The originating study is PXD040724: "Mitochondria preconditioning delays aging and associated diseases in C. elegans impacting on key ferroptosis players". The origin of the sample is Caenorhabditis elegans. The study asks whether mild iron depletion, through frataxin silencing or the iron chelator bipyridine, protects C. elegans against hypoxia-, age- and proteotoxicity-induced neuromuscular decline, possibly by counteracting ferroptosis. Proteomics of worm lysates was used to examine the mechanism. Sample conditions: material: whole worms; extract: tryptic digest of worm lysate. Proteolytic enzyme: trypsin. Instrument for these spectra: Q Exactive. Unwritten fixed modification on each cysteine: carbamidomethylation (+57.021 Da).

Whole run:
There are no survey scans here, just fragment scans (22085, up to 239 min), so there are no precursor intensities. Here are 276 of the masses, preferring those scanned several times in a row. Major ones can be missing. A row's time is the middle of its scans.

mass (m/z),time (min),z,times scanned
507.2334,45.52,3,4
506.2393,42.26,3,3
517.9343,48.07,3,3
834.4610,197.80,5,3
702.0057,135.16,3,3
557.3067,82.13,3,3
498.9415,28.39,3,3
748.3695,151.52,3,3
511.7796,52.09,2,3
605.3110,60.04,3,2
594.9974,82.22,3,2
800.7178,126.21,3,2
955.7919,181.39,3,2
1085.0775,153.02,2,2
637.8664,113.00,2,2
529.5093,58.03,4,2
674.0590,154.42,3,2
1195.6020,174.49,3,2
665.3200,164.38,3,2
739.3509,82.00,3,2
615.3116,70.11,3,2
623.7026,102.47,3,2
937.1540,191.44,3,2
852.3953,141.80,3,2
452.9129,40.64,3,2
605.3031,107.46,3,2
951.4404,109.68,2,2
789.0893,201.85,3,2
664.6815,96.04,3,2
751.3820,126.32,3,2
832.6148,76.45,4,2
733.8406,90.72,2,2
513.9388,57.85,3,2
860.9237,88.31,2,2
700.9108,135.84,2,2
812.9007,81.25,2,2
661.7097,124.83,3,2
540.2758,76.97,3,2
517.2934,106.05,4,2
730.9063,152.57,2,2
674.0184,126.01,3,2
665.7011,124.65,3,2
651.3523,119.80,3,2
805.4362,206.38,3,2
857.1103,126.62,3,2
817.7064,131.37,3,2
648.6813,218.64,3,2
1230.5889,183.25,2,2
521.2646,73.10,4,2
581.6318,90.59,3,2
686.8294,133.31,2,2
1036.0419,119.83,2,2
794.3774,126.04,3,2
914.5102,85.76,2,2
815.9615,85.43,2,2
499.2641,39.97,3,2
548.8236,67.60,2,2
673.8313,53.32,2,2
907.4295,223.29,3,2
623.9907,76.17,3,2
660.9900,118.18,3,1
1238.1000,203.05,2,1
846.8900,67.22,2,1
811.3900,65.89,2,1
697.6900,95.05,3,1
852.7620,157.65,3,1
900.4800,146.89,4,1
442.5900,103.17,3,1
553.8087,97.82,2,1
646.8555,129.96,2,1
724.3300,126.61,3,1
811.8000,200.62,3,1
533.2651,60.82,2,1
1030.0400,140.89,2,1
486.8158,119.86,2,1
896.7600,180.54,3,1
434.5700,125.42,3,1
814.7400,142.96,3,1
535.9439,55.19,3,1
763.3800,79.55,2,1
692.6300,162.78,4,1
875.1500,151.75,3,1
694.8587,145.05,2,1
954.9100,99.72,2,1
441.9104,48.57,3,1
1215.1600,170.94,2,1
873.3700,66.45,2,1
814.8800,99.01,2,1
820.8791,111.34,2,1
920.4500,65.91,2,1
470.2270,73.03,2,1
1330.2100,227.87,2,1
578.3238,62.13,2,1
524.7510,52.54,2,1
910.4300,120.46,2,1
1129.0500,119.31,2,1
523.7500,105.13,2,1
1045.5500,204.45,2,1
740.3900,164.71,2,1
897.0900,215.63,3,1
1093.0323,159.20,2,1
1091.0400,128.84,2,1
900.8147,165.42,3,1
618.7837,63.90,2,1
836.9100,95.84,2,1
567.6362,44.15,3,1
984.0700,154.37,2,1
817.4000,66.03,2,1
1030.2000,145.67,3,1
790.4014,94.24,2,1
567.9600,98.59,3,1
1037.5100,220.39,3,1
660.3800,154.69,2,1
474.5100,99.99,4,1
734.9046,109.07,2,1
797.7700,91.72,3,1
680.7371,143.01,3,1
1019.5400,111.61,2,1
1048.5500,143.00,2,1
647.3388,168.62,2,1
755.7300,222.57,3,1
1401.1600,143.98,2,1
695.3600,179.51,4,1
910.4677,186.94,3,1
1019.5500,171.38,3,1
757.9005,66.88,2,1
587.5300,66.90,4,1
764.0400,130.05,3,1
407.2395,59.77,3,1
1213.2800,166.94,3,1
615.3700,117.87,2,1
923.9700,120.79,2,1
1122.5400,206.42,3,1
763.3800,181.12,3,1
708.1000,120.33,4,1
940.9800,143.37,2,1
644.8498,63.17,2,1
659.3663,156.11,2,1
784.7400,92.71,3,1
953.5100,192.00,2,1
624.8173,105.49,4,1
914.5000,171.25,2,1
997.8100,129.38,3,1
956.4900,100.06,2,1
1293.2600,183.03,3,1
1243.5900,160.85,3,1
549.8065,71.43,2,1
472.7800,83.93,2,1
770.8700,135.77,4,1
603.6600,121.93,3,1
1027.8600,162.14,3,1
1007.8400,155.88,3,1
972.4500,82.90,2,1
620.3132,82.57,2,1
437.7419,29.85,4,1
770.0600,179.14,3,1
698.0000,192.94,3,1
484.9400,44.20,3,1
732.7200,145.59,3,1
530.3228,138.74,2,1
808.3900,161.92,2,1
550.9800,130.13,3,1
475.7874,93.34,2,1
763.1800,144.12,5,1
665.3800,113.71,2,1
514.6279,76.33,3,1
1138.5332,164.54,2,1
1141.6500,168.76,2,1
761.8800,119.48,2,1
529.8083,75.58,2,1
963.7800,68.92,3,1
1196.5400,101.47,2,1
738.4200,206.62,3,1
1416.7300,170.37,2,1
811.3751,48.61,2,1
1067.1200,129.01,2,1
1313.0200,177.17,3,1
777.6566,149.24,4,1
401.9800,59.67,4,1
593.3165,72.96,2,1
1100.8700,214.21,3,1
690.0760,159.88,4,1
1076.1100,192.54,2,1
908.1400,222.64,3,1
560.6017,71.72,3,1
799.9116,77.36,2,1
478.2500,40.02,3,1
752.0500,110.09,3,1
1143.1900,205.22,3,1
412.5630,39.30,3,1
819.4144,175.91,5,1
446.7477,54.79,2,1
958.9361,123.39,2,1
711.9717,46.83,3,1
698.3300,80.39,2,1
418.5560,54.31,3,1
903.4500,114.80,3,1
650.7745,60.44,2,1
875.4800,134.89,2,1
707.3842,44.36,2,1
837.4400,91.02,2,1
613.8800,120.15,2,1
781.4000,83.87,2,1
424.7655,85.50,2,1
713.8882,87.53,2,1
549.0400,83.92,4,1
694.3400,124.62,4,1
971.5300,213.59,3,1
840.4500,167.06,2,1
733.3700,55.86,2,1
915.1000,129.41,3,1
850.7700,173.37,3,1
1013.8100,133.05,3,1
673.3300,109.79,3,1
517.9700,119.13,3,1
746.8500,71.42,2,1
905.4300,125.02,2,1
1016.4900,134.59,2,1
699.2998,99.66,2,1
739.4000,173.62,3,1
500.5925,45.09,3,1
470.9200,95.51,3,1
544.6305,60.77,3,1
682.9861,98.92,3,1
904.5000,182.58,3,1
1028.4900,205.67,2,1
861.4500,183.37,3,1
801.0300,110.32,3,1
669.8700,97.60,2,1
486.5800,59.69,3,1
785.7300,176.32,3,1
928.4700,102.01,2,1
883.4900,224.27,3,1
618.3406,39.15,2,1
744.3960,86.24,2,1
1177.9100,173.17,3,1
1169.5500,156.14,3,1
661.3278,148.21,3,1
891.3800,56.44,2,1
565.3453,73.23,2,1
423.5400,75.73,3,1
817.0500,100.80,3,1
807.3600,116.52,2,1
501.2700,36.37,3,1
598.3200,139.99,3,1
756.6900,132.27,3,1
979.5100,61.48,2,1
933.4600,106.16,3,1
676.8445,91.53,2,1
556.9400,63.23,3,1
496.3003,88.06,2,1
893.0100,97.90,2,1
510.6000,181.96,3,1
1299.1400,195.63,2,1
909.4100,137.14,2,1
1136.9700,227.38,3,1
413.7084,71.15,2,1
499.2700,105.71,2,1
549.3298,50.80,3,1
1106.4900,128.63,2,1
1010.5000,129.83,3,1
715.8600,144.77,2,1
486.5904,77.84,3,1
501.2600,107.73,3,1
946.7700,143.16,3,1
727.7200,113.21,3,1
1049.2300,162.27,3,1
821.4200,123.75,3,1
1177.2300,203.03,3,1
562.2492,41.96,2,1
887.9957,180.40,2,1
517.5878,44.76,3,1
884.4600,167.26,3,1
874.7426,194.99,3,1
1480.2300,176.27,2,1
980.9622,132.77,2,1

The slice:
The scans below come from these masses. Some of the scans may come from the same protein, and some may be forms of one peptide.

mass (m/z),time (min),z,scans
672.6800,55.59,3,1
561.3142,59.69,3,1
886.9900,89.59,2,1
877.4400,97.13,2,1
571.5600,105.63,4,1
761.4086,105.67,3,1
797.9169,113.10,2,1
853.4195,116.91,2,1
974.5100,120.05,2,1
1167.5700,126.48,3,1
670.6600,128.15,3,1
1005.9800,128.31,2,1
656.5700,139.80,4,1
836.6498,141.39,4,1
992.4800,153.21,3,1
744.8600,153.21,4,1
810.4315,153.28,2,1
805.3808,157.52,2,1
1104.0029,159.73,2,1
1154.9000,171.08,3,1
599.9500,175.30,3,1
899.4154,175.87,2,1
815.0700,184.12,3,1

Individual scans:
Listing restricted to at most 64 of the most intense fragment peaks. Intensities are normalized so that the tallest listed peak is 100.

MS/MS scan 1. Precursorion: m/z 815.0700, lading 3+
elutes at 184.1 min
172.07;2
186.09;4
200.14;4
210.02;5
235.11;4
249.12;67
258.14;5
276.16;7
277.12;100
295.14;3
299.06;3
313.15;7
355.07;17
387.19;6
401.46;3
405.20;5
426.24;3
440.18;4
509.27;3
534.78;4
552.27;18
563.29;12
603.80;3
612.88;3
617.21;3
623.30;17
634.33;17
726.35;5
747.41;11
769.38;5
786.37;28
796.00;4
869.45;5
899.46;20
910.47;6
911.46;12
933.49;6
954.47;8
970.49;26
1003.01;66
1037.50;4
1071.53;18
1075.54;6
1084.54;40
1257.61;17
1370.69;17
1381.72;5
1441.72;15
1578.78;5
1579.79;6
Peptide: FEYPSQLHALWTALYAFEEK
Confidence: secure, 99%
Protein: E1 ubiquitin-activating enzyme (uba-1, Q27481)
Peaks accounted for: b2 (277.12) | a2 (249.12) | b18++ (1084.54) | y6 (786.37) | y8 (970.49) | y7 (899.46) | y4 (552.27) | y9 (1071.53) | y10 (1257.61) | y11 (1370.69) | int(PSQLHA) (634.33) | y5 (623.30) | y12 (1441.72) | int(PSQLH) (563.29) | int(PSQ) (313.15) | y2 (276.16) | y13 iso1 (1579.79) | y15++ (910.47) | y3-H2O (387.19) | y3 (405.20) | y2-H2O (258.14) | y13 (1578.78) | b3 (440.18) | int(YA) (235.11) | int(PSQ-H2O) (295.14) | int(PSQL) (426.24)

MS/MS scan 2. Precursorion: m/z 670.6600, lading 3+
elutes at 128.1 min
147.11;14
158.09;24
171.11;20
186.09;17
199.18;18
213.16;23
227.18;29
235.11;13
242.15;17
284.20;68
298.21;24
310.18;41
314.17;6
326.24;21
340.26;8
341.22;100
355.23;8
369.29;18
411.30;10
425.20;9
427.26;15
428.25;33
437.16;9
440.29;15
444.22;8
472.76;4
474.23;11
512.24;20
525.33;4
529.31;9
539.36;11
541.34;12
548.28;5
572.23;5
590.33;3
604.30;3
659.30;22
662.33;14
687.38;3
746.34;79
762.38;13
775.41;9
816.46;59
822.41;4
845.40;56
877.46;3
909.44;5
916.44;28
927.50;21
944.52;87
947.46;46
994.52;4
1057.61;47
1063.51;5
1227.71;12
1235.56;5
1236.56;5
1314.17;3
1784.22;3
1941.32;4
Peptide: NASKFNIGDFAVSFSDYK
Confidence: secure, 99%
Protein: E1 ubiquitin-activating enzyme (uba-1, Q27481)
Peaks accounted for: y6 (746.34) | y7 (845.40) | b9 (947.46) | y2 (310.18) | y8 (916.44) | a2 (158.09) | y5 (659.30) | y4 (512.24) | b2 (186.09) | y1 (147.11) | b6 (662.33) | b9++ (474.23) | y3 (425.20) | int(SFSD) (437.16) | b7 (775.41) | y11 iso1 (1236.56) | y9 (1063.51) | y11 (1235.56)
Likely co-fragmented peptide: IGLIQFQISPPK, charge 2, m/z 670.90; its peaks: b2 (171.11) | b3 (284.20) | y3 (341.22) | y4 (428.25) | y5 (541.34) | y7 (816.46) | y8 (944.52) | y9 (1057.61) | y11 (1227.71)

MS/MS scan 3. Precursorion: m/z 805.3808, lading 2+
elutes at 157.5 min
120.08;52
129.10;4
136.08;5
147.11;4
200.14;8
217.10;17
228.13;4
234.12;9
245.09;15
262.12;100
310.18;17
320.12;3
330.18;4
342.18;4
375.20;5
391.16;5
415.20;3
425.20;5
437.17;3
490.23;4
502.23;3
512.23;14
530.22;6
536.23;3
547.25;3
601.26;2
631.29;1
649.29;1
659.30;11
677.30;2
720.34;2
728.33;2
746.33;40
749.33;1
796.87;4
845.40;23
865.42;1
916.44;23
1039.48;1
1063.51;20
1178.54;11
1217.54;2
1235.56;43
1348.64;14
Against scan 2, the neutral mass is about 400.21 Da lighter. The peaks in common include scan 2's y3, y4, y5, y6, y7, y8, y9 and y11. Shifted by that mass: that scan's b6 to 262.12 (b2 here), b7 to 375.20 (b3 here), b9 to 547.25 (b5 here).
Peptide: FNIGDFAVSFSDYK
Confidence: secure, 99%
Protein: E1 ubiquitin-activating enzyme (uba-1, Q27481)
Peaks accounted for: b2 (262.12) | imm F (120.08) | y11 (1235.56) | y6 (746.33) | y8 (916.44) | y7 (845.40) | y9 (1063.51) | y2 (310.18) | b2-NH3 (245.09) | y4 (512.23) | y12 (1348.64) | y5 (659.30) | y10 (1178.54) | a2 (234.12) | int(NI-CO) (200.14) | b5-NH3 (530.22) | y3 (425.20) | b3 (375.20) | int(GDFA) (391.16) | imm Y (136.08) | int(NI) (228.13) | y1-H2O (129.10) | y1 (147.11) | precursor-NH3++ (796.87) | b5 (547.25) | int(GDF) (320.12) | b4-NH3 (415.20) | int(SFSD) (437.17) | b6-NH3 (677.30) | y6-H2O (728.33) | y11-H2O (1217.54)

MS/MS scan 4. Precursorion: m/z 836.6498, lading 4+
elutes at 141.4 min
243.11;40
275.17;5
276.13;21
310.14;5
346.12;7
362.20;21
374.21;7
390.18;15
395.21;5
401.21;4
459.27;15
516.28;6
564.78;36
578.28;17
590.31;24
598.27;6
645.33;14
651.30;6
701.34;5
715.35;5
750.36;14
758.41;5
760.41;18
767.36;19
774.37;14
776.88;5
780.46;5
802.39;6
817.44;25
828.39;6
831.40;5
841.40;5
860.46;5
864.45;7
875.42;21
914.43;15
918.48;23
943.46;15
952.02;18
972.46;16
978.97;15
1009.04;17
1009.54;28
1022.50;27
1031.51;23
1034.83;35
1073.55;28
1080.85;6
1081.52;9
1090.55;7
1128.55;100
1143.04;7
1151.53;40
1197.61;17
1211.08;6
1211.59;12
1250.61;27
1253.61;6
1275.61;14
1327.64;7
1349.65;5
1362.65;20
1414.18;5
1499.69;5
Peptide: NQFQELYHNNIAQMLHSFPPDQLTDSGAK
Confidence: probable, 90%
Protein: E1 ubiquitin-activating enzyme (uba-1, Q27481)
Peaks accounted for: y11 (1128.55) | b2 (243.11) | y11++ (564.78) | y10 (1031.51) | y4 (362.20) | y13 (1362.65) | y6 (578.28) | b3 (390.18) | b15-NH3++ (914.43) | y14++ (750.36) | y12 (1275.61) | y22++ iso1 (1211.59) | y8-NH3 (802.39) | y22++ (1211.08) | y14 (1499.69) | int(PPD) (310.14) | y3 (275.17) | y8-H2O++ (401.21)

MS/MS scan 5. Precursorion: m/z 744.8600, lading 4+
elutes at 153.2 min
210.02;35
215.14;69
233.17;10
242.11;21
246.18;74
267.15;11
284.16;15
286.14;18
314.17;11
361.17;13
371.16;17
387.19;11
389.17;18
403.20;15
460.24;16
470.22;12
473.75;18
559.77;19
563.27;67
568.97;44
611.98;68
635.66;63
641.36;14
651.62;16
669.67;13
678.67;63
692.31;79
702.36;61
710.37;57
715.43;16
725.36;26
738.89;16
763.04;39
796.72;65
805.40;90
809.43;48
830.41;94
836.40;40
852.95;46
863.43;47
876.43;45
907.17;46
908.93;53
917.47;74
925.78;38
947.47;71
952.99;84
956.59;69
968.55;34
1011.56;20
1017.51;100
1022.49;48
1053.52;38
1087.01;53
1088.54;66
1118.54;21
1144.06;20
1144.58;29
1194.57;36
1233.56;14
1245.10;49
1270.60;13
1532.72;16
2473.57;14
Peptide: TTGEVTTLENLFHGLEDGDHVTFSEVK via the M+1 peak
Confidence: uncertain, 45%
Lower-ranked matches: TTGEVTTLEN[Deamidated]LFHGLEDGDHVTFSEVK, outside chance, 10%
Deamidation and a 13C precursor both add about 1 Da.
Protein: E1 ubiquitin-activating enzyme (uba-1, Q27481), if the peptide is right
Fragments explained for the first candidate: y2 (246.18) | y6 (710.37) | y19++ (1087.01) | y16++ (908.93) | y18++ (1022.49) | y7 (809.43) | b16-NH3++ (863.43) | b3-H2O (242.11) | y10 (1118.54) | y10++ (559.77) | b4 (389.17) | int(GEV) (286.14) | y8++ (473.75) | b4-H2O (371.16) | y14 (1532.72) | y11 (1233.56) | a4 (361.17) | b5-H2O (470.22) | int(TGEV) (387.19)

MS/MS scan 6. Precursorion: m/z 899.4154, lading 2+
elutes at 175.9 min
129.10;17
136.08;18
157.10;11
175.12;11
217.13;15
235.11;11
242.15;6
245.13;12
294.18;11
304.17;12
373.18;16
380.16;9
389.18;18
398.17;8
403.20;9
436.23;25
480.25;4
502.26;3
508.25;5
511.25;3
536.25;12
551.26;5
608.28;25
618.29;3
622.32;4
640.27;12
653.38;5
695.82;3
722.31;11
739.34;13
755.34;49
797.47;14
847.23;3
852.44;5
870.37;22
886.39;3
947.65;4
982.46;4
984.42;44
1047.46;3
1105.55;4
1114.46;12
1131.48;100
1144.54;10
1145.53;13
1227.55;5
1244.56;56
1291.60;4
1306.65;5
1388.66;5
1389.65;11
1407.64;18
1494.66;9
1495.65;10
Peptide: GVFSYIFNDFGDNFR
Confidence: secure, 99%
Protein: E1 ubiquitin-activating enzyme (uba-1, Q27481)
Peaks accounted for: y9 (1131.48) | y10 (1244.56) | y6 (755.34) | y8 (984.42) | y5 (608.28) | y3 (436.23) | y7 (870.37) | imm Y (136.08) | y11 (1407.64) | a2 (129.10) | b4-H2O (373.18) | y9-NH3 (1114.46) | b5-H2O (536.25) | b3 (304.17) | y1 (175.12) | int(FS) (235.11) | b2 (157.10) | y12 iso1 (1495.65) | int(FSY-H2O) (380.16) | y12 (1494.66) | int(FSY) (398.17) | y10-NH3 (1227.55) | y4 (551.26)

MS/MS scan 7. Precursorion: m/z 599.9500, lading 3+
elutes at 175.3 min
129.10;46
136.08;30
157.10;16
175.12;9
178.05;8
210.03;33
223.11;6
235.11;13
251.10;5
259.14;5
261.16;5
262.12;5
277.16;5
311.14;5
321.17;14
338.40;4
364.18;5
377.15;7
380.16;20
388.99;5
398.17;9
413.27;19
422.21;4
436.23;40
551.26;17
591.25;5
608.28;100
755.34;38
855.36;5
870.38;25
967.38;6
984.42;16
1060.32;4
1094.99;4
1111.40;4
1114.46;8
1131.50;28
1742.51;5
Same neutral mass as scan 6, at another charge. The peaks in common include that scan's b2, y1, y3, y4, y5, y6, y7 and y8.
Peptide: GVFSYIFNDFGDNFR
Confidence: probable, 90%
Protein: E1 ubiquitin-activating enzyme (uba-1, Q27481)
Peaks accounted for: y5 (608.28) | a2 (129.10) | y3 (436.23) | y6 (755.34) | imm Y (136.08) | y7 (870.38) | int(FSY-H2O) (380.16) | y4 (551.26) | y8 (984.42) | b2 (157.10) | int(FS) (235.11) | y1 (175.12) | int(FSY) (398.17) | y9-NH3 (1114.46) | int(FND) (377.15) | int(SY-CO) (223.11) | int(SY) (251.10) | int(FN) (262.12) | int(YI) (277.16) | y5-NH3 (591.25) | int(SYI) (364.18) | int(IF) (261.16)

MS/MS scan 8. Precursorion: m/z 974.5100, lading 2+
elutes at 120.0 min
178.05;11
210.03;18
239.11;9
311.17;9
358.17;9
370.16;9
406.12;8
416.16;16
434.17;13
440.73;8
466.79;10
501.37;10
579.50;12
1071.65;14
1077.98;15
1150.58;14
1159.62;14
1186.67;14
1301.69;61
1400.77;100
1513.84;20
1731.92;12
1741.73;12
Peptide: GASSMIVDDDAAIEALKLK via the M+1 peak
Confidence: probable, 90%
Protein: E1 ubiquitin-activating enzyme (uba-1, Q27481)
Peaks accounted for: y13 (1400.77) | y12 (1301.69) | y14 (1513.84) | b5-H2O (416.16) | y10 (1071.65) | y11 (1186.67) | b5 (434.17) | y16 (1731.92) | y4 (501.37)

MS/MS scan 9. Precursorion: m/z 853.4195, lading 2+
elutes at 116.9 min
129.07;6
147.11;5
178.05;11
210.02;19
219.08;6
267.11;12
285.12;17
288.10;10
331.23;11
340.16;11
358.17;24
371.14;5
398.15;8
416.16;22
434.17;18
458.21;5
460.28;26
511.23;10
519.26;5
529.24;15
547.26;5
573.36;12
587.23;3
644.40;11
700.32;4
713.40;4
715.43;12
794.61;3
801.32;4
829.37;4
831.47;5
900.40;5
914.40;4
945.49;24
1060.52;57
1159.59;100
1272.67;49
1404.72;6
Peptide: GASSMIVDDDAAIEALK
Confidence: secure, 99%
Protein: E1 ubiquitin-activating enzyme (uba-1, Q27481)
Peaks accounted for: y11 (1159.59) | y10 (1060.52) | y12 (1272.67) | y4 (460.28) | y9 (945.49) | b5-H2O (416.16) | b5 (434.17) | b4-H2O (285.12) | b6-H2O (529.24) | y7 (715.43) | y5 (573.36) | y6 (644.40) | y3 (331.23) | b2 (129.07) | int(SM) (219.08) | y1 (147.11) | b6 (547.26) | a6 (519.26)

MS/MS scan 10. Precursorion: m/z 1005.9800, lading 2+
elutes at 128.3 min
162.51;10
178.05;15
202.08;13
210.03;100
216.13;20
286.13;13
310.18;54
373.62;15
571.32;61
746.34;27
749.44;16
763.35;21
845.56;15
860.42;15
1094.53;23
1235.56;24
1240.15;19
Peptide: NASKFNIGDFAVSFSDYK via the M+1 peak
Confidence: uncertain, 50%
Protein: E1 ubiquitin-activating enzyme (uba-1, Q27481), if the peptide is right
Peaks accounted for: y2 (310.18) | y6 (746.34) | y11 (1235.56) | b10 (1094.53) | y15-H2O++ (860.42)

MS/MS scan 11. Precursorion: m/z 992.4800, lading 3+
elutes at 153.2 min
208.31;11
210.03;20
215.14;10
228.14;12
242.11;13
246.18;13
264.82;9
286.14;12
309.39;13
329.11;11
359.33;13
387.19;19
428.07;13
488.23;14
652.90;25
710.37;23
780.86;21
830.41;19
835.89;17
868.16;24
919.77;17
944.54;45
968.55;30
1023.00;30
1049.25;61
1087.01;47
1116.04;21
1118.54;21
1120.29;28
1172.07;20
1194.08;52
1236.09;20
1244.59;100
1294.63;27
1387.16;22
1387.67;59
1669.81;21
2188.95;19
Peptide: TTGEVTTLENLFHGLEDGDHVTFSEVK
Confidence: probable, 90%
Protein: E1 ubiquitin-activating enzyme (uba-1, Q27481)
Peaks accounted for: y22++ (1244.59) | y25++ iso1 (1387.67) | y21++ (1194.08) | y19++ (1087.01) | y6 (710.37) | y25++ (1387.16) | y10 (1118.54) | y22-NH3++ (1236.09) | int(TGEV) (387.19) | b5 (488.23) | b3-H2O (242.11) | y2 (246.18) | int(GEV) (286.14)

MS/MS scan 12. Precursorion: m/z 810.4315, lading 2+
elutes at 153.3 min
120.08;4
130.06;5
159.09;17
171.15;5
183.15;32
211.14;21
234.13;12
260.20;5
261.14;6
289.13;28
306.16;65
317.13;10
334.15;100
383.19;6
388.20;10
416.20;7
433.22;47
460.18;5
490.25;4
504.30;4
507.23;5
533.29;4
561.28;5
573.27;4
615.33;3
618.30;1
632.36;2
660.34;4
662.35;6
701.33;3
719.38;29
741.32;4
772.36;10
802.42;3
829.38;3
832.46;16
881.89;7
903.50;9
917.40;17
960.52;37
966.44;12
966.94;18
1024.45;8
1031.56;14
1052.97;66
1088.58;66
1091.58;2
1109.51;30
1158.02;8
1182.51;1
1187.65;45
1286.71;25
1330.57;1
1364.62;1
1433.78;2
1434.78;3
Peptide: WFVVGAGAIGCELLK
Confidence: secure, 99%
Protein: E1 ubiquitin-activating enzyme (uba-1, Q27481)
Peaks accounted for: b2 (334.15) | y11 (1088.58) | a2 (306.16) | b3 (433.22) | y12 (1187.65) | y9 (960.52) | y6 (719.38) | y13 (1286.71) | imm W (159.09) | y7 (832.46) | y10 (1031.56) | y8 (903.50) | y5 (662.35) | y2 (260.20) | int(IGCE) (460.18) | imm F (120.08) | b6 (660.34) | y14 iso1 (1434.78) | a6 (632.36) | y14 (1433.78)

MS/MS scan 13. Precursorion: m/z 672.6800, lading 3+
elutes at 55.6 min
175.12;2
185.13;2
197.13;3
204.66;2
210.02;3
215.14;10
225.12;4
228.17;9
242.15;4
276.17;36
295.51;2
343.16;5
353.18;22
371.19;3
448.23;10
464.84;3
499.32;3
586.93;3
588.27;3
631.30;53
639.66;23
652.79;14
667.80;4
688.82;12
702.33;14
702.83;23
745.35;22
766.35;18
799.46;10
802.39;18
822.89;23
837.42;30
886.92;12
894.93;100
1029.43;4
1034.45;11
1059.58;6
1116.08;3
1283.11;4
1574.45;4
Peptide: VKDALIDARPSSAEDCIR
Confidence: probable, 90%
Protein: E1 ubiquitin-activating enzyme (uba-1, Q27481)
Peaks accounted for: y16++ (894.93) | y11++ (631.30) | y15++ (837.42) | y17+++ (639.66) | y13++ (745.35) | y12++ (688.82) | y9 (1034.45) | y3 (448.23) | b2 (228.17) | int(PSSA) (343.16) | y1 (175.12) | int(AL) (185.13)

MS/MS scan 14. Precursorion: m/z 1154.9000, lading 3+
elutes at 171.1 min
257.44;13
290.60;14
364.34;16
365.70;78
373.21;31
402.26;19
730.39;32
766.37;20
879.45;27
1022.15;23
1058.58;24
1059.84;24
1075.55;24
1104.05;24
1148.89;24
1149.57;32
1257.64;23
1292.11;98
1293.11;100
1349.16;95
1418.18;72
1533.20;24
Peptide: VGLETEHIFNDEFFGELNGVANALDNVDARR via the M+1 peak
Confidence: uncertain, 60%
Protein: E1 ubiquitin-activating enzyme (uba-1, Q27481), if the peptide is right
Peaks accounted for: y23++ (1292.11) | y6++ (365.70) | y6 (730.39) | b8 (879.45) | precursor-NH3+++ (1148.89) | y20++ (1104.05) | b7 (766.37) | y3 (402.26)

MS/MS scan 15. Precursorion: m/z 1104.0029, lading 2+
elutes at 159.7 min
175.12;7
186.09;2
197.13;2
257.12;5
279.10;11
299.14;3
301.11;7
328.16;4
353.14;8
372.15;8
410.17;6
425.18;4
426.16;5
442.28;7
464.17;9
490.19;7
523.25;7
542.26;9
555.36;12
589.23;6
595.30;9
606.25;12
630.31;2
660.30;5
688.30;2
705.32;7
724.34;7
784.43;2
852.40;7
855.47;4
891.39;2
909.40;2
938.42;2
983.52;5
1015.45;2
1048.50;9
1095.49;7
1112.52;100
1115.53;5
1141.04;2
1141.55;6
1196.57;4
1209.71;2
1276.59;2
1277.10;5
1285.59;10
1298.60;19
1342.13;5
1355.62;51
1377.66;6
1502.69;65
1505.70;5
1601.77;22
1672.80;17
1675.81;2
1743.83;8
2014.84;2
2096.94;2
Peptide: YDGQAAVFGWPYQECLFR
Confidence: secure, 99%
Protein: E1 ubiquitin-activating enzyme (uba-1, Q27481)
Peaks accounted for: y8 (1112.52) | y11 (1502.69) | b12 (1355.62) | y12 (1601.77) | y9 (1298.60) | y13 (1672.80) | b6 (606.25) | b2 (279.10) | y4 (595.30) | b4 (464.17) | int(DGQA) (372.15) | y14 (1743.83) | y1 (175.12) | b8 (852.40) | int(DGQ) (301.11) | b10 (1095.49) | y5 (724.34) | b7 (705.32) | b6-NH3 (589.23) | int(GQA) (257.12) | int(GQAA) (328.16) | b7-NH3 (688.30) | b9-H2O (891.39) | int(GQ) (186.09) | b9 (909.40)

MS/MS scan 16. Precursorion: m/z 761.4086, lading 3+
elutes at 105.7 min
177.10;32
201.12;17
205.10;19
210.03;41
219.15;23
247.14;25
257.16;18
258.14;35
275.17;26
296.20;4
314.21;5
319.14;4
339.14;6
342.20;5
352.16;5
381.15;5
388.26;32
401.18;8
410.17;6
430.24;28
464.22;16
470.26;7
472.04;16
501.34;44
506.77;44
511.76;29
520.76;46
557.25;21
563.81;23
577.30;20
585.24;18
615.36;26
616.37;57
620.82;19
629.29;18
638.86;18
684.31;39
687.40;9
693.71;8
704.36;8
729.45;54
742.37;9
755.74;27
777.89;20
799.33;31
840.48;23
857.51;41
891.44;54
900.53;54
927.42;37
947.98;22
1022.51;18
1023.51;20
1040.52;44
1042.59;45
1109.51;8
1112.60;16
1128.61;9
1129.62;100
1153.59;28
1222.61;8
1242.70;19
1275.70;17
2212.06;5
Peptide: GFNEHVDKLISGQQIDILQK
Confidence: secure, 99%
Protein: E1 ubiquitin-activating enzyme (uba-1, Q27481)
Peaks accounted for: y10 (1129.62) | y5 (616.37) | y6 (729.45) | b16++ (891.44) | b9++ (520.76) | y9 (1042.59) | b9 (1040.52) | y4 (501.34) | y7 (857.51) | b6 (684.31) | b8 (927.42) | y2-NH3 (258.14) | a2 (177.10) | y3 (388.26) | b7 (799.33) | b9-H2O++ (511.76) | b10 (1153.59) | precursor-NH3+++ (755.74) | y2 (275.17) | y7-NH3 (840.48) | b17++ (947.98) | a5 (557.25) | b9-H2O iso1 (1023.51) | b10++ (577.30) | y11 (1242.70) | b2 (205.10) | b11++ (620.82) | b9-H2O (1022.51) | y2-H2O (257.16) | b5 (585.24) | int(IS) (201.12) | y10-NH3 (1112.60) | b8++ (464.22) | b13-H2O++ (704.36) | b11-H2O (1222.61) | int(SGQQ) (401.18) | int(HVD) (352.16) | int(NEH) (381.15) | int(IDI) (342.20) | int(LIS) (314.21) | b3 (319.14) | int(LIS-H2O) (296.20)

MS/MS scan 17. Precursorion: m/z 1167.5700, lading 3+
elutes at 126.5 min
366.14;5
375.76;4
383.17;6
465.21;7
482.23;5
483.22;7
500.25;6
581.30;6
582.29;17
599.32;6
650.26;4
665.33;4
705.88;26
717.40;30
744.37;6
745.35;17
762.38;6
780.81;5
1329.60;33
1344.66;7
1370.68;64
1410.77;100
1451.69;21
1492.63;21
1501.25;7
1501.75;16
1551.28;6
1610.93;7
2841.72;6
Peptide: GNTQVVYPYLTESYSSSVDPPEKEIPVCTLK
Confidence: uncertain, 60%
Protein: E1 ubiquitin-activating enzyme (uba-1, Q27481), if the peptide is right
Peaks accounted for: y12 (1410.77) | y6 (717.40) | y12++ (705.88) | y25++ (1451.69) | b7-NH3 (745.35) | b6-NH3 (582.29) | y26++ iso1 (1501.75) | y26++ (1501.25) | b5-NH3 (483.22) | b6-H2O (581.30) | b4-H2O (383.17) | b5 (500.25) | b7 (762.38) | b7-H2O (744.37) | b6 (599.32) | b5-H2O (482.23)

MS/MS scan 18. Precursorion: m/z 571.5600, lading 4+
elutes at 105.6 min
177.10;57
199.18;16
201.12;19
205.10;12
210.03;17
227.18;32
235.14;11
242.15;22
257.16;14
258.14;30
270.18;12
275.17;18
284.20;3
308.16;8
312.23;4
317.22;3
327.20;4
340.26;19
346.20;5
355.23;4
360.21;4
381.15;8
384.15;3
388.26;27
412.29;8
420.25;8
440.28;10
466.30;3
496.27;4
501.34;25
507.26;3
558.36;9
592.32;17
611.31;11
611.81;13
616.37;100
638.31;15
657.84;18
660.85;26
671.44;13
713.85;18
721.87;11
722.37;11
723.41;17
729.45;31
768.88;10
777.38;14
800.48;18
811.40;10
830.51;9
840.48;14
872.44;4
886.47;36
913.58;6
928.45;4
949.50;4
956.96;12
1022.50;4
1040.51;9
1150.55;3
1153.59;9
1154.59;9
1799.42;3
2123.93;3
Peptide: GFNEHVDKLISGQQIDILQK via the M+1 peak
Confidence: probable, 90%
Protein: E1 ubiquitin-activating enzyme (uba-1, Q27481)
Peaks accounted for: y5 (616.37) | a2 (177.10) | int(LI) (227.18) | y6 (729.45) | y2-NH3 (258.14) | y3 (388.26) | y4 (501.34) | int(QI) (242.15) | int(IS) (201.12) | y2 (275.17) | int(LI-CO) (199.18) | b14++ (777.38) | y7-NH3 (840.48) | y2-H2O (257.16) | b11-H2O++ (611.81) | b2 (205.10) | b14-NH3++ (768.88) | b10 iso1 (1154.59) | b9 (1040.51) | b10 (1153.59) | y7-H2O++ (420.25) | int(NEH) (381.15) | b9-H2O (1022.50) | int(ILQ) (355.23)

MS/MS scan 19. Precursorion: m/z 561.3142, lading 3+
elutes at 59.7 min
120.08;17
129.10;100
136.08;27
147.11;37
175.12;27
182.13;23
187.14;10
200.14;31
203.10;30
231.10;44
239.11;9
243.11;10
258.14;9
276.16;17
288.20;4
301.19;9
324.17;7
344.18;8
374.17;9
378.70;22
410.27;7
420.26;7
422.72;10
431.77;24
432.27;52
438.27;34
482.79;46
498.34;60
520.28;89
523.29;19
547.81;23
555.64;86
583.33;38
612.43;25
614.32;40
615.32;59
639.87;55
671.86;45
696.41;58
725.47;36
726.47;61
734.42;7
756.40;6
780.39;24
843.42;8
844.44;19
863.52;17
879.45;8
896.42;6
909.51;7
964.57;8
Peptide: QVKVPTSVSHVPFEK
Confidence: probable, 90%
Protein: E1 ubiquitin-activating enzyme (uba-1, Q27481)
Peaks accounted for: y1-H2O (129.10) | y4 (520.28) | precursor-NH3+++ (555.64) | y11++ (614.32) | y1 (147.11) | b4-NH3 (438.27) | a2 (200.14) | y6++ (378.70) | b10-H2O++ (523.29) | y2 (276.16) | imm F (120.08) | y2-H2O (258.14) | int(PFE) (374.17) | y7 (843.42) | b8++ (420.26) | int(VSH) (324.17) | b9-NH3 (909.51) | y6 (756.40)

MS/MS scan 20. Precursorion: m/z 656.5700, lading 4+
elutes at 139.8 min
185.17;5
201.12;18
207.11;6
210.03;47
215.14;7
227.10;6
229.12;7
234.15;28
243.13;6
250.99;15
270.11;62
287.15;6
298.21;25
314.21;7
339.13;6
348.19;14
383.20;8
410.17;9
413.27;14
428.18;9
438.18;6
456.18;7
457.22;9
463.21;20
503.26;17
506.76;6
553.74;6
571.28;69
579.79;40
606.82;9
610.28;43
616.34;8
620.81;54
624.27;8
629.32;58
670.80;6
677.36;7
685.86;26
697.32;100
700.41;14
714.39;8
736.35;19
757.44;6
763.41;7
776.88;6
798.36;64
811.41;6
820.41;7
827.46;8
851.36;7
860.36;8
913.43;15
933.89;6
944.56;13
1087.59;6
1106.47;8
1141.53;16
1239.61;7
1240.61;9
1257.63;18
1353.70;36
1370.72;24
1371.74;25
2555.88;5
Peptide: QWLHLDHVEVLPGDWTSFDNSK
Confidence: probable, 90%
Protein: E1 ubiquitin-activating enzyme (uba-1, Q27481)
Peaks accounted for: y6 (697.32) | b9-NH3++ (571.28) | y7 (798.36) | int(PGD) (270.11) | b10++ (629.32) | b10-NH3++ (620.81) | y5 (610.28) | b9++ (579.79) | b11-NH3 (1353.70) | y2 (234.15) | b11++ (685.86) | b11 (1370.72) | y4 (463.21) | b10 (1257.63) | int(LD-CO) (201.12) | b9-NH3 (1141.53) | b7-NH3 (913.43) | y3 (348.19) | b10-NH3 (1240.61) | b7-NH3++ (457.22) | b14++ (820.41) | b11-NH3++ (677.36) | b10-H2O (1239.61) | int(LD) (229.12) | int(PGDW) (456.18) | b14-H2O++ (811.41) | a2 (287.15) | b8-NH3++ (506.76)

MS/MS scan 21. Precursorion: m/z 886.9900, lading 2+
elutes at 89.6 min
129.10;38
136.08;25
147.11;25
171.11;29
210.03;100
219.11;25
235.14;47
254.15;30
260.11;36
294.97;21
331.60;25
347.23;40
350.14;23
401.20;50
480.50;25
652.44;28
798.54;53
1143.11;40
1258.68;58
Peptide: GLTEINGCEPLKITVK via the M+1 peak
Confidence: probable, 90%
Protein: E1 ubiquitin-activating enzyme (uba-1, Q27481)
Peaks accounted for: y11 (1258.68) | y7 (798.54) | b4 (401.20) | y3 (347.23) | y1-H2O (129.10) | b3-H2O (254.15) | b2 (171.11) | int(PLKITV) (652.44) | y1 (147.11)

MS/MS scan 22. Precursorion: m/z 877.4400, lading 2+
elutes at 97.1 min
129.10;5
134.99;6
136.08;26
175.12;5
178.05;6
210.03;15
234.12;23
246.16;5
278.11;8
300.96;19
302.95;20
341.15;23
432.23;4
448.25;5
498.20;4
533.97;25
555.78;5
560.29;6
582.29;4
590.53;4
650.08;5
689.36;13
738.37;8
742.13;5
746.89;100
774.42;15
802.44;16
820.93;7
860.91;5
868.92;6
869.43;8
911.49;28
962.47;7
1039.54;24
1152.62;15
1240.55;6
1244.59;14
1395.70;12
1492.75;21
Peptide: NFPNEIQHTIQWAR
Confidence: secure, 99%
Protein: E1 ubiquitin-activating enzyme (uba-1, Q27481)
Peaks accounted for: y12++ (746.89) | y7 (911.49) | y8 (1039.54) | a2 (234.12) | int(PNE) (341.15) | y12 (1492.75) | y6 (774.42) | y9 (1152.62) | y11-H2O++ (689.36) | y11 (1395.70) | y12-NH3++ (738.37) | precursor-NH3++ (868.92) | y4 (560.29) | y2 (246.16) | y1 (175.12)

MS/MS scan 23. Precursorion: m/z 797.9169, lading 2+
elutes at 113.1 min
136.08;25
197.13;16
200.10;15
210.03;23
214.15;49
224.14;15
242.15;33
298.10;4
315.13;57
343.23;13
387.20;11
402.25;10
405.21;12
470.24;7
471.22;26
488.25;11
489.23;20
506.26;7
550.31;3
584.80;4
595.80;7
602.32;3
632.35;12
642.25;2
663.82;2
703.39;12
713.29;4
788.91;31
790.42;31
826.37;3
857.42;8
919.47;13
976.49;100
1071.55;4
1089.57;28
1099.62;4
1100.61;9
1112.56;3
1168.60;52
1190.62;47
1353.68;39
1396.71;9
Peptide: QIYTLGESAMVNLR
Confidence: secure, 99%
Protein: E1 ubiquitin-activating enzyme (uba-1, Q27481)
Peaks accounted for: y9 (976.49) | a2 (214.15) | y11 (1190.62) | y12 (1353.68) | b2 (242.15) | y7 (790.42) | precursor-H2O++ (788.91) | y10 (1089.57) | imm Y (136.08) | b4-NH3 (489.23) | b2-H2O (224.14) | y8 (919.47) | b3 (405.21) | y6 (703.39) | y5 (632.35) | b3-H2O (387.20) | b4-H2O (488.25) | y3 (402.25) | b4 (506.26) | y10-H2O (1071.55) | b5-NH3 (602.32)

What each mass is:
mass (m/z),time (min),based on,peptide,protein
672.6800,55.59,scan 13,VKDALIDARPSSAEDCIR,uba-1
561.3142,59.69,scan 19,QVKVPTSVSHVPFEK,uba-1
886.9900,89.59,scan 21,GLTEINGCEPLKITVK via the M+1 peak,uba-1
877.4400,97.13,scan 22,NFPNEIQHTIQWAR,uba-1
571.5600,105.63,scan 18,GFNEHVDKLISGQQIDILQK via the M+1 peak,uba-1
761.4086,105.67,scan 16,GFNEHVDKLISGQQIDILQK,uba-1
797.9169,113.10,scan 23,QIYTLGESAMVNLR,uba-1
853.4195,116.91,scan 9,GASSMIVDDDAAIEALK,uba-1
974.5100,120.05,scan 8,GASSMIVDDDAAIEALKLK via the M+1 peak,uba-1
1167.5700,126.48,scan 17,GNTQVVYPYLTESYSSSVDPPEKEIPVCTLK (uncertain),"uba-1, if the peptide is right"
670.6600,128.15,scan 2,NASKFNIGDFAVSFSDYK,uba-1
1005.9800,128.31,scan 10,NASKFNIGDFAVSFSDYK via the M+1 peak (uncertain),"uba-1, if the peptide is right"
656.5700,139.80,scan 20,QWLHLDHVEVLPGDWTSFDNSK,uba-1
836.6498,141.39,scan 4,NQFQELYHNNIAQMLHSFPPDQLTDSGAK,uba-1
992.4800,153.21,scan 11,TTGEVTTLENLFHGLEDGDHVTFSEVK,uba-1
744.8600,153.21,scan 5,TTGEVTTLENLFHGLEDGDHVTFSEVK via the M+1 peak (only a guess),"uba-1, if the peptide is right"
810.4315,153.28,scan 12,WFVVGAGAIGCELLK,uba-1
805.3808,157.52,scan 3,FNIGDFAVSFSDYK,uba-1
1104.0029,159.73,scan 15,YDGQAAVFGWPYQECLFR,uba-1
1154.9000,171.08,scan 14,VGLETEHIFNDEFFGELNGVANALDNVDARR via the M+1 peak (uncertain),"uba-1, if the peptide is right"
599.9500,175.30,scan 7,GVFSYIFNDFGDNFR,uba-1
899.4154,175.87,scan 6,GVFSYIFNDFGDNFR,uba-1
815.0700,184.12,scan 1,FEYPSQLHALWTALYAFEEK,uba-1

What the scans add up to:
- Scans 1, 2, 3, 4, 6, 7, 8, 9, 11, 12, 13, 15, 16, 18, 19, 20, 21, 22 and 23: 17 peptides of E1 ubiquitin-activating enzyme (uba-1, Q27481). These scans cover residues 111-124, 246-260, 280-340, 347-361, 376-395, 466-487, 500-517, 520-534, 685-698, 721-758, 762-790 and 871-889 of its 1113 residues. Scans 5, 10, 14 and 17 may belong here too.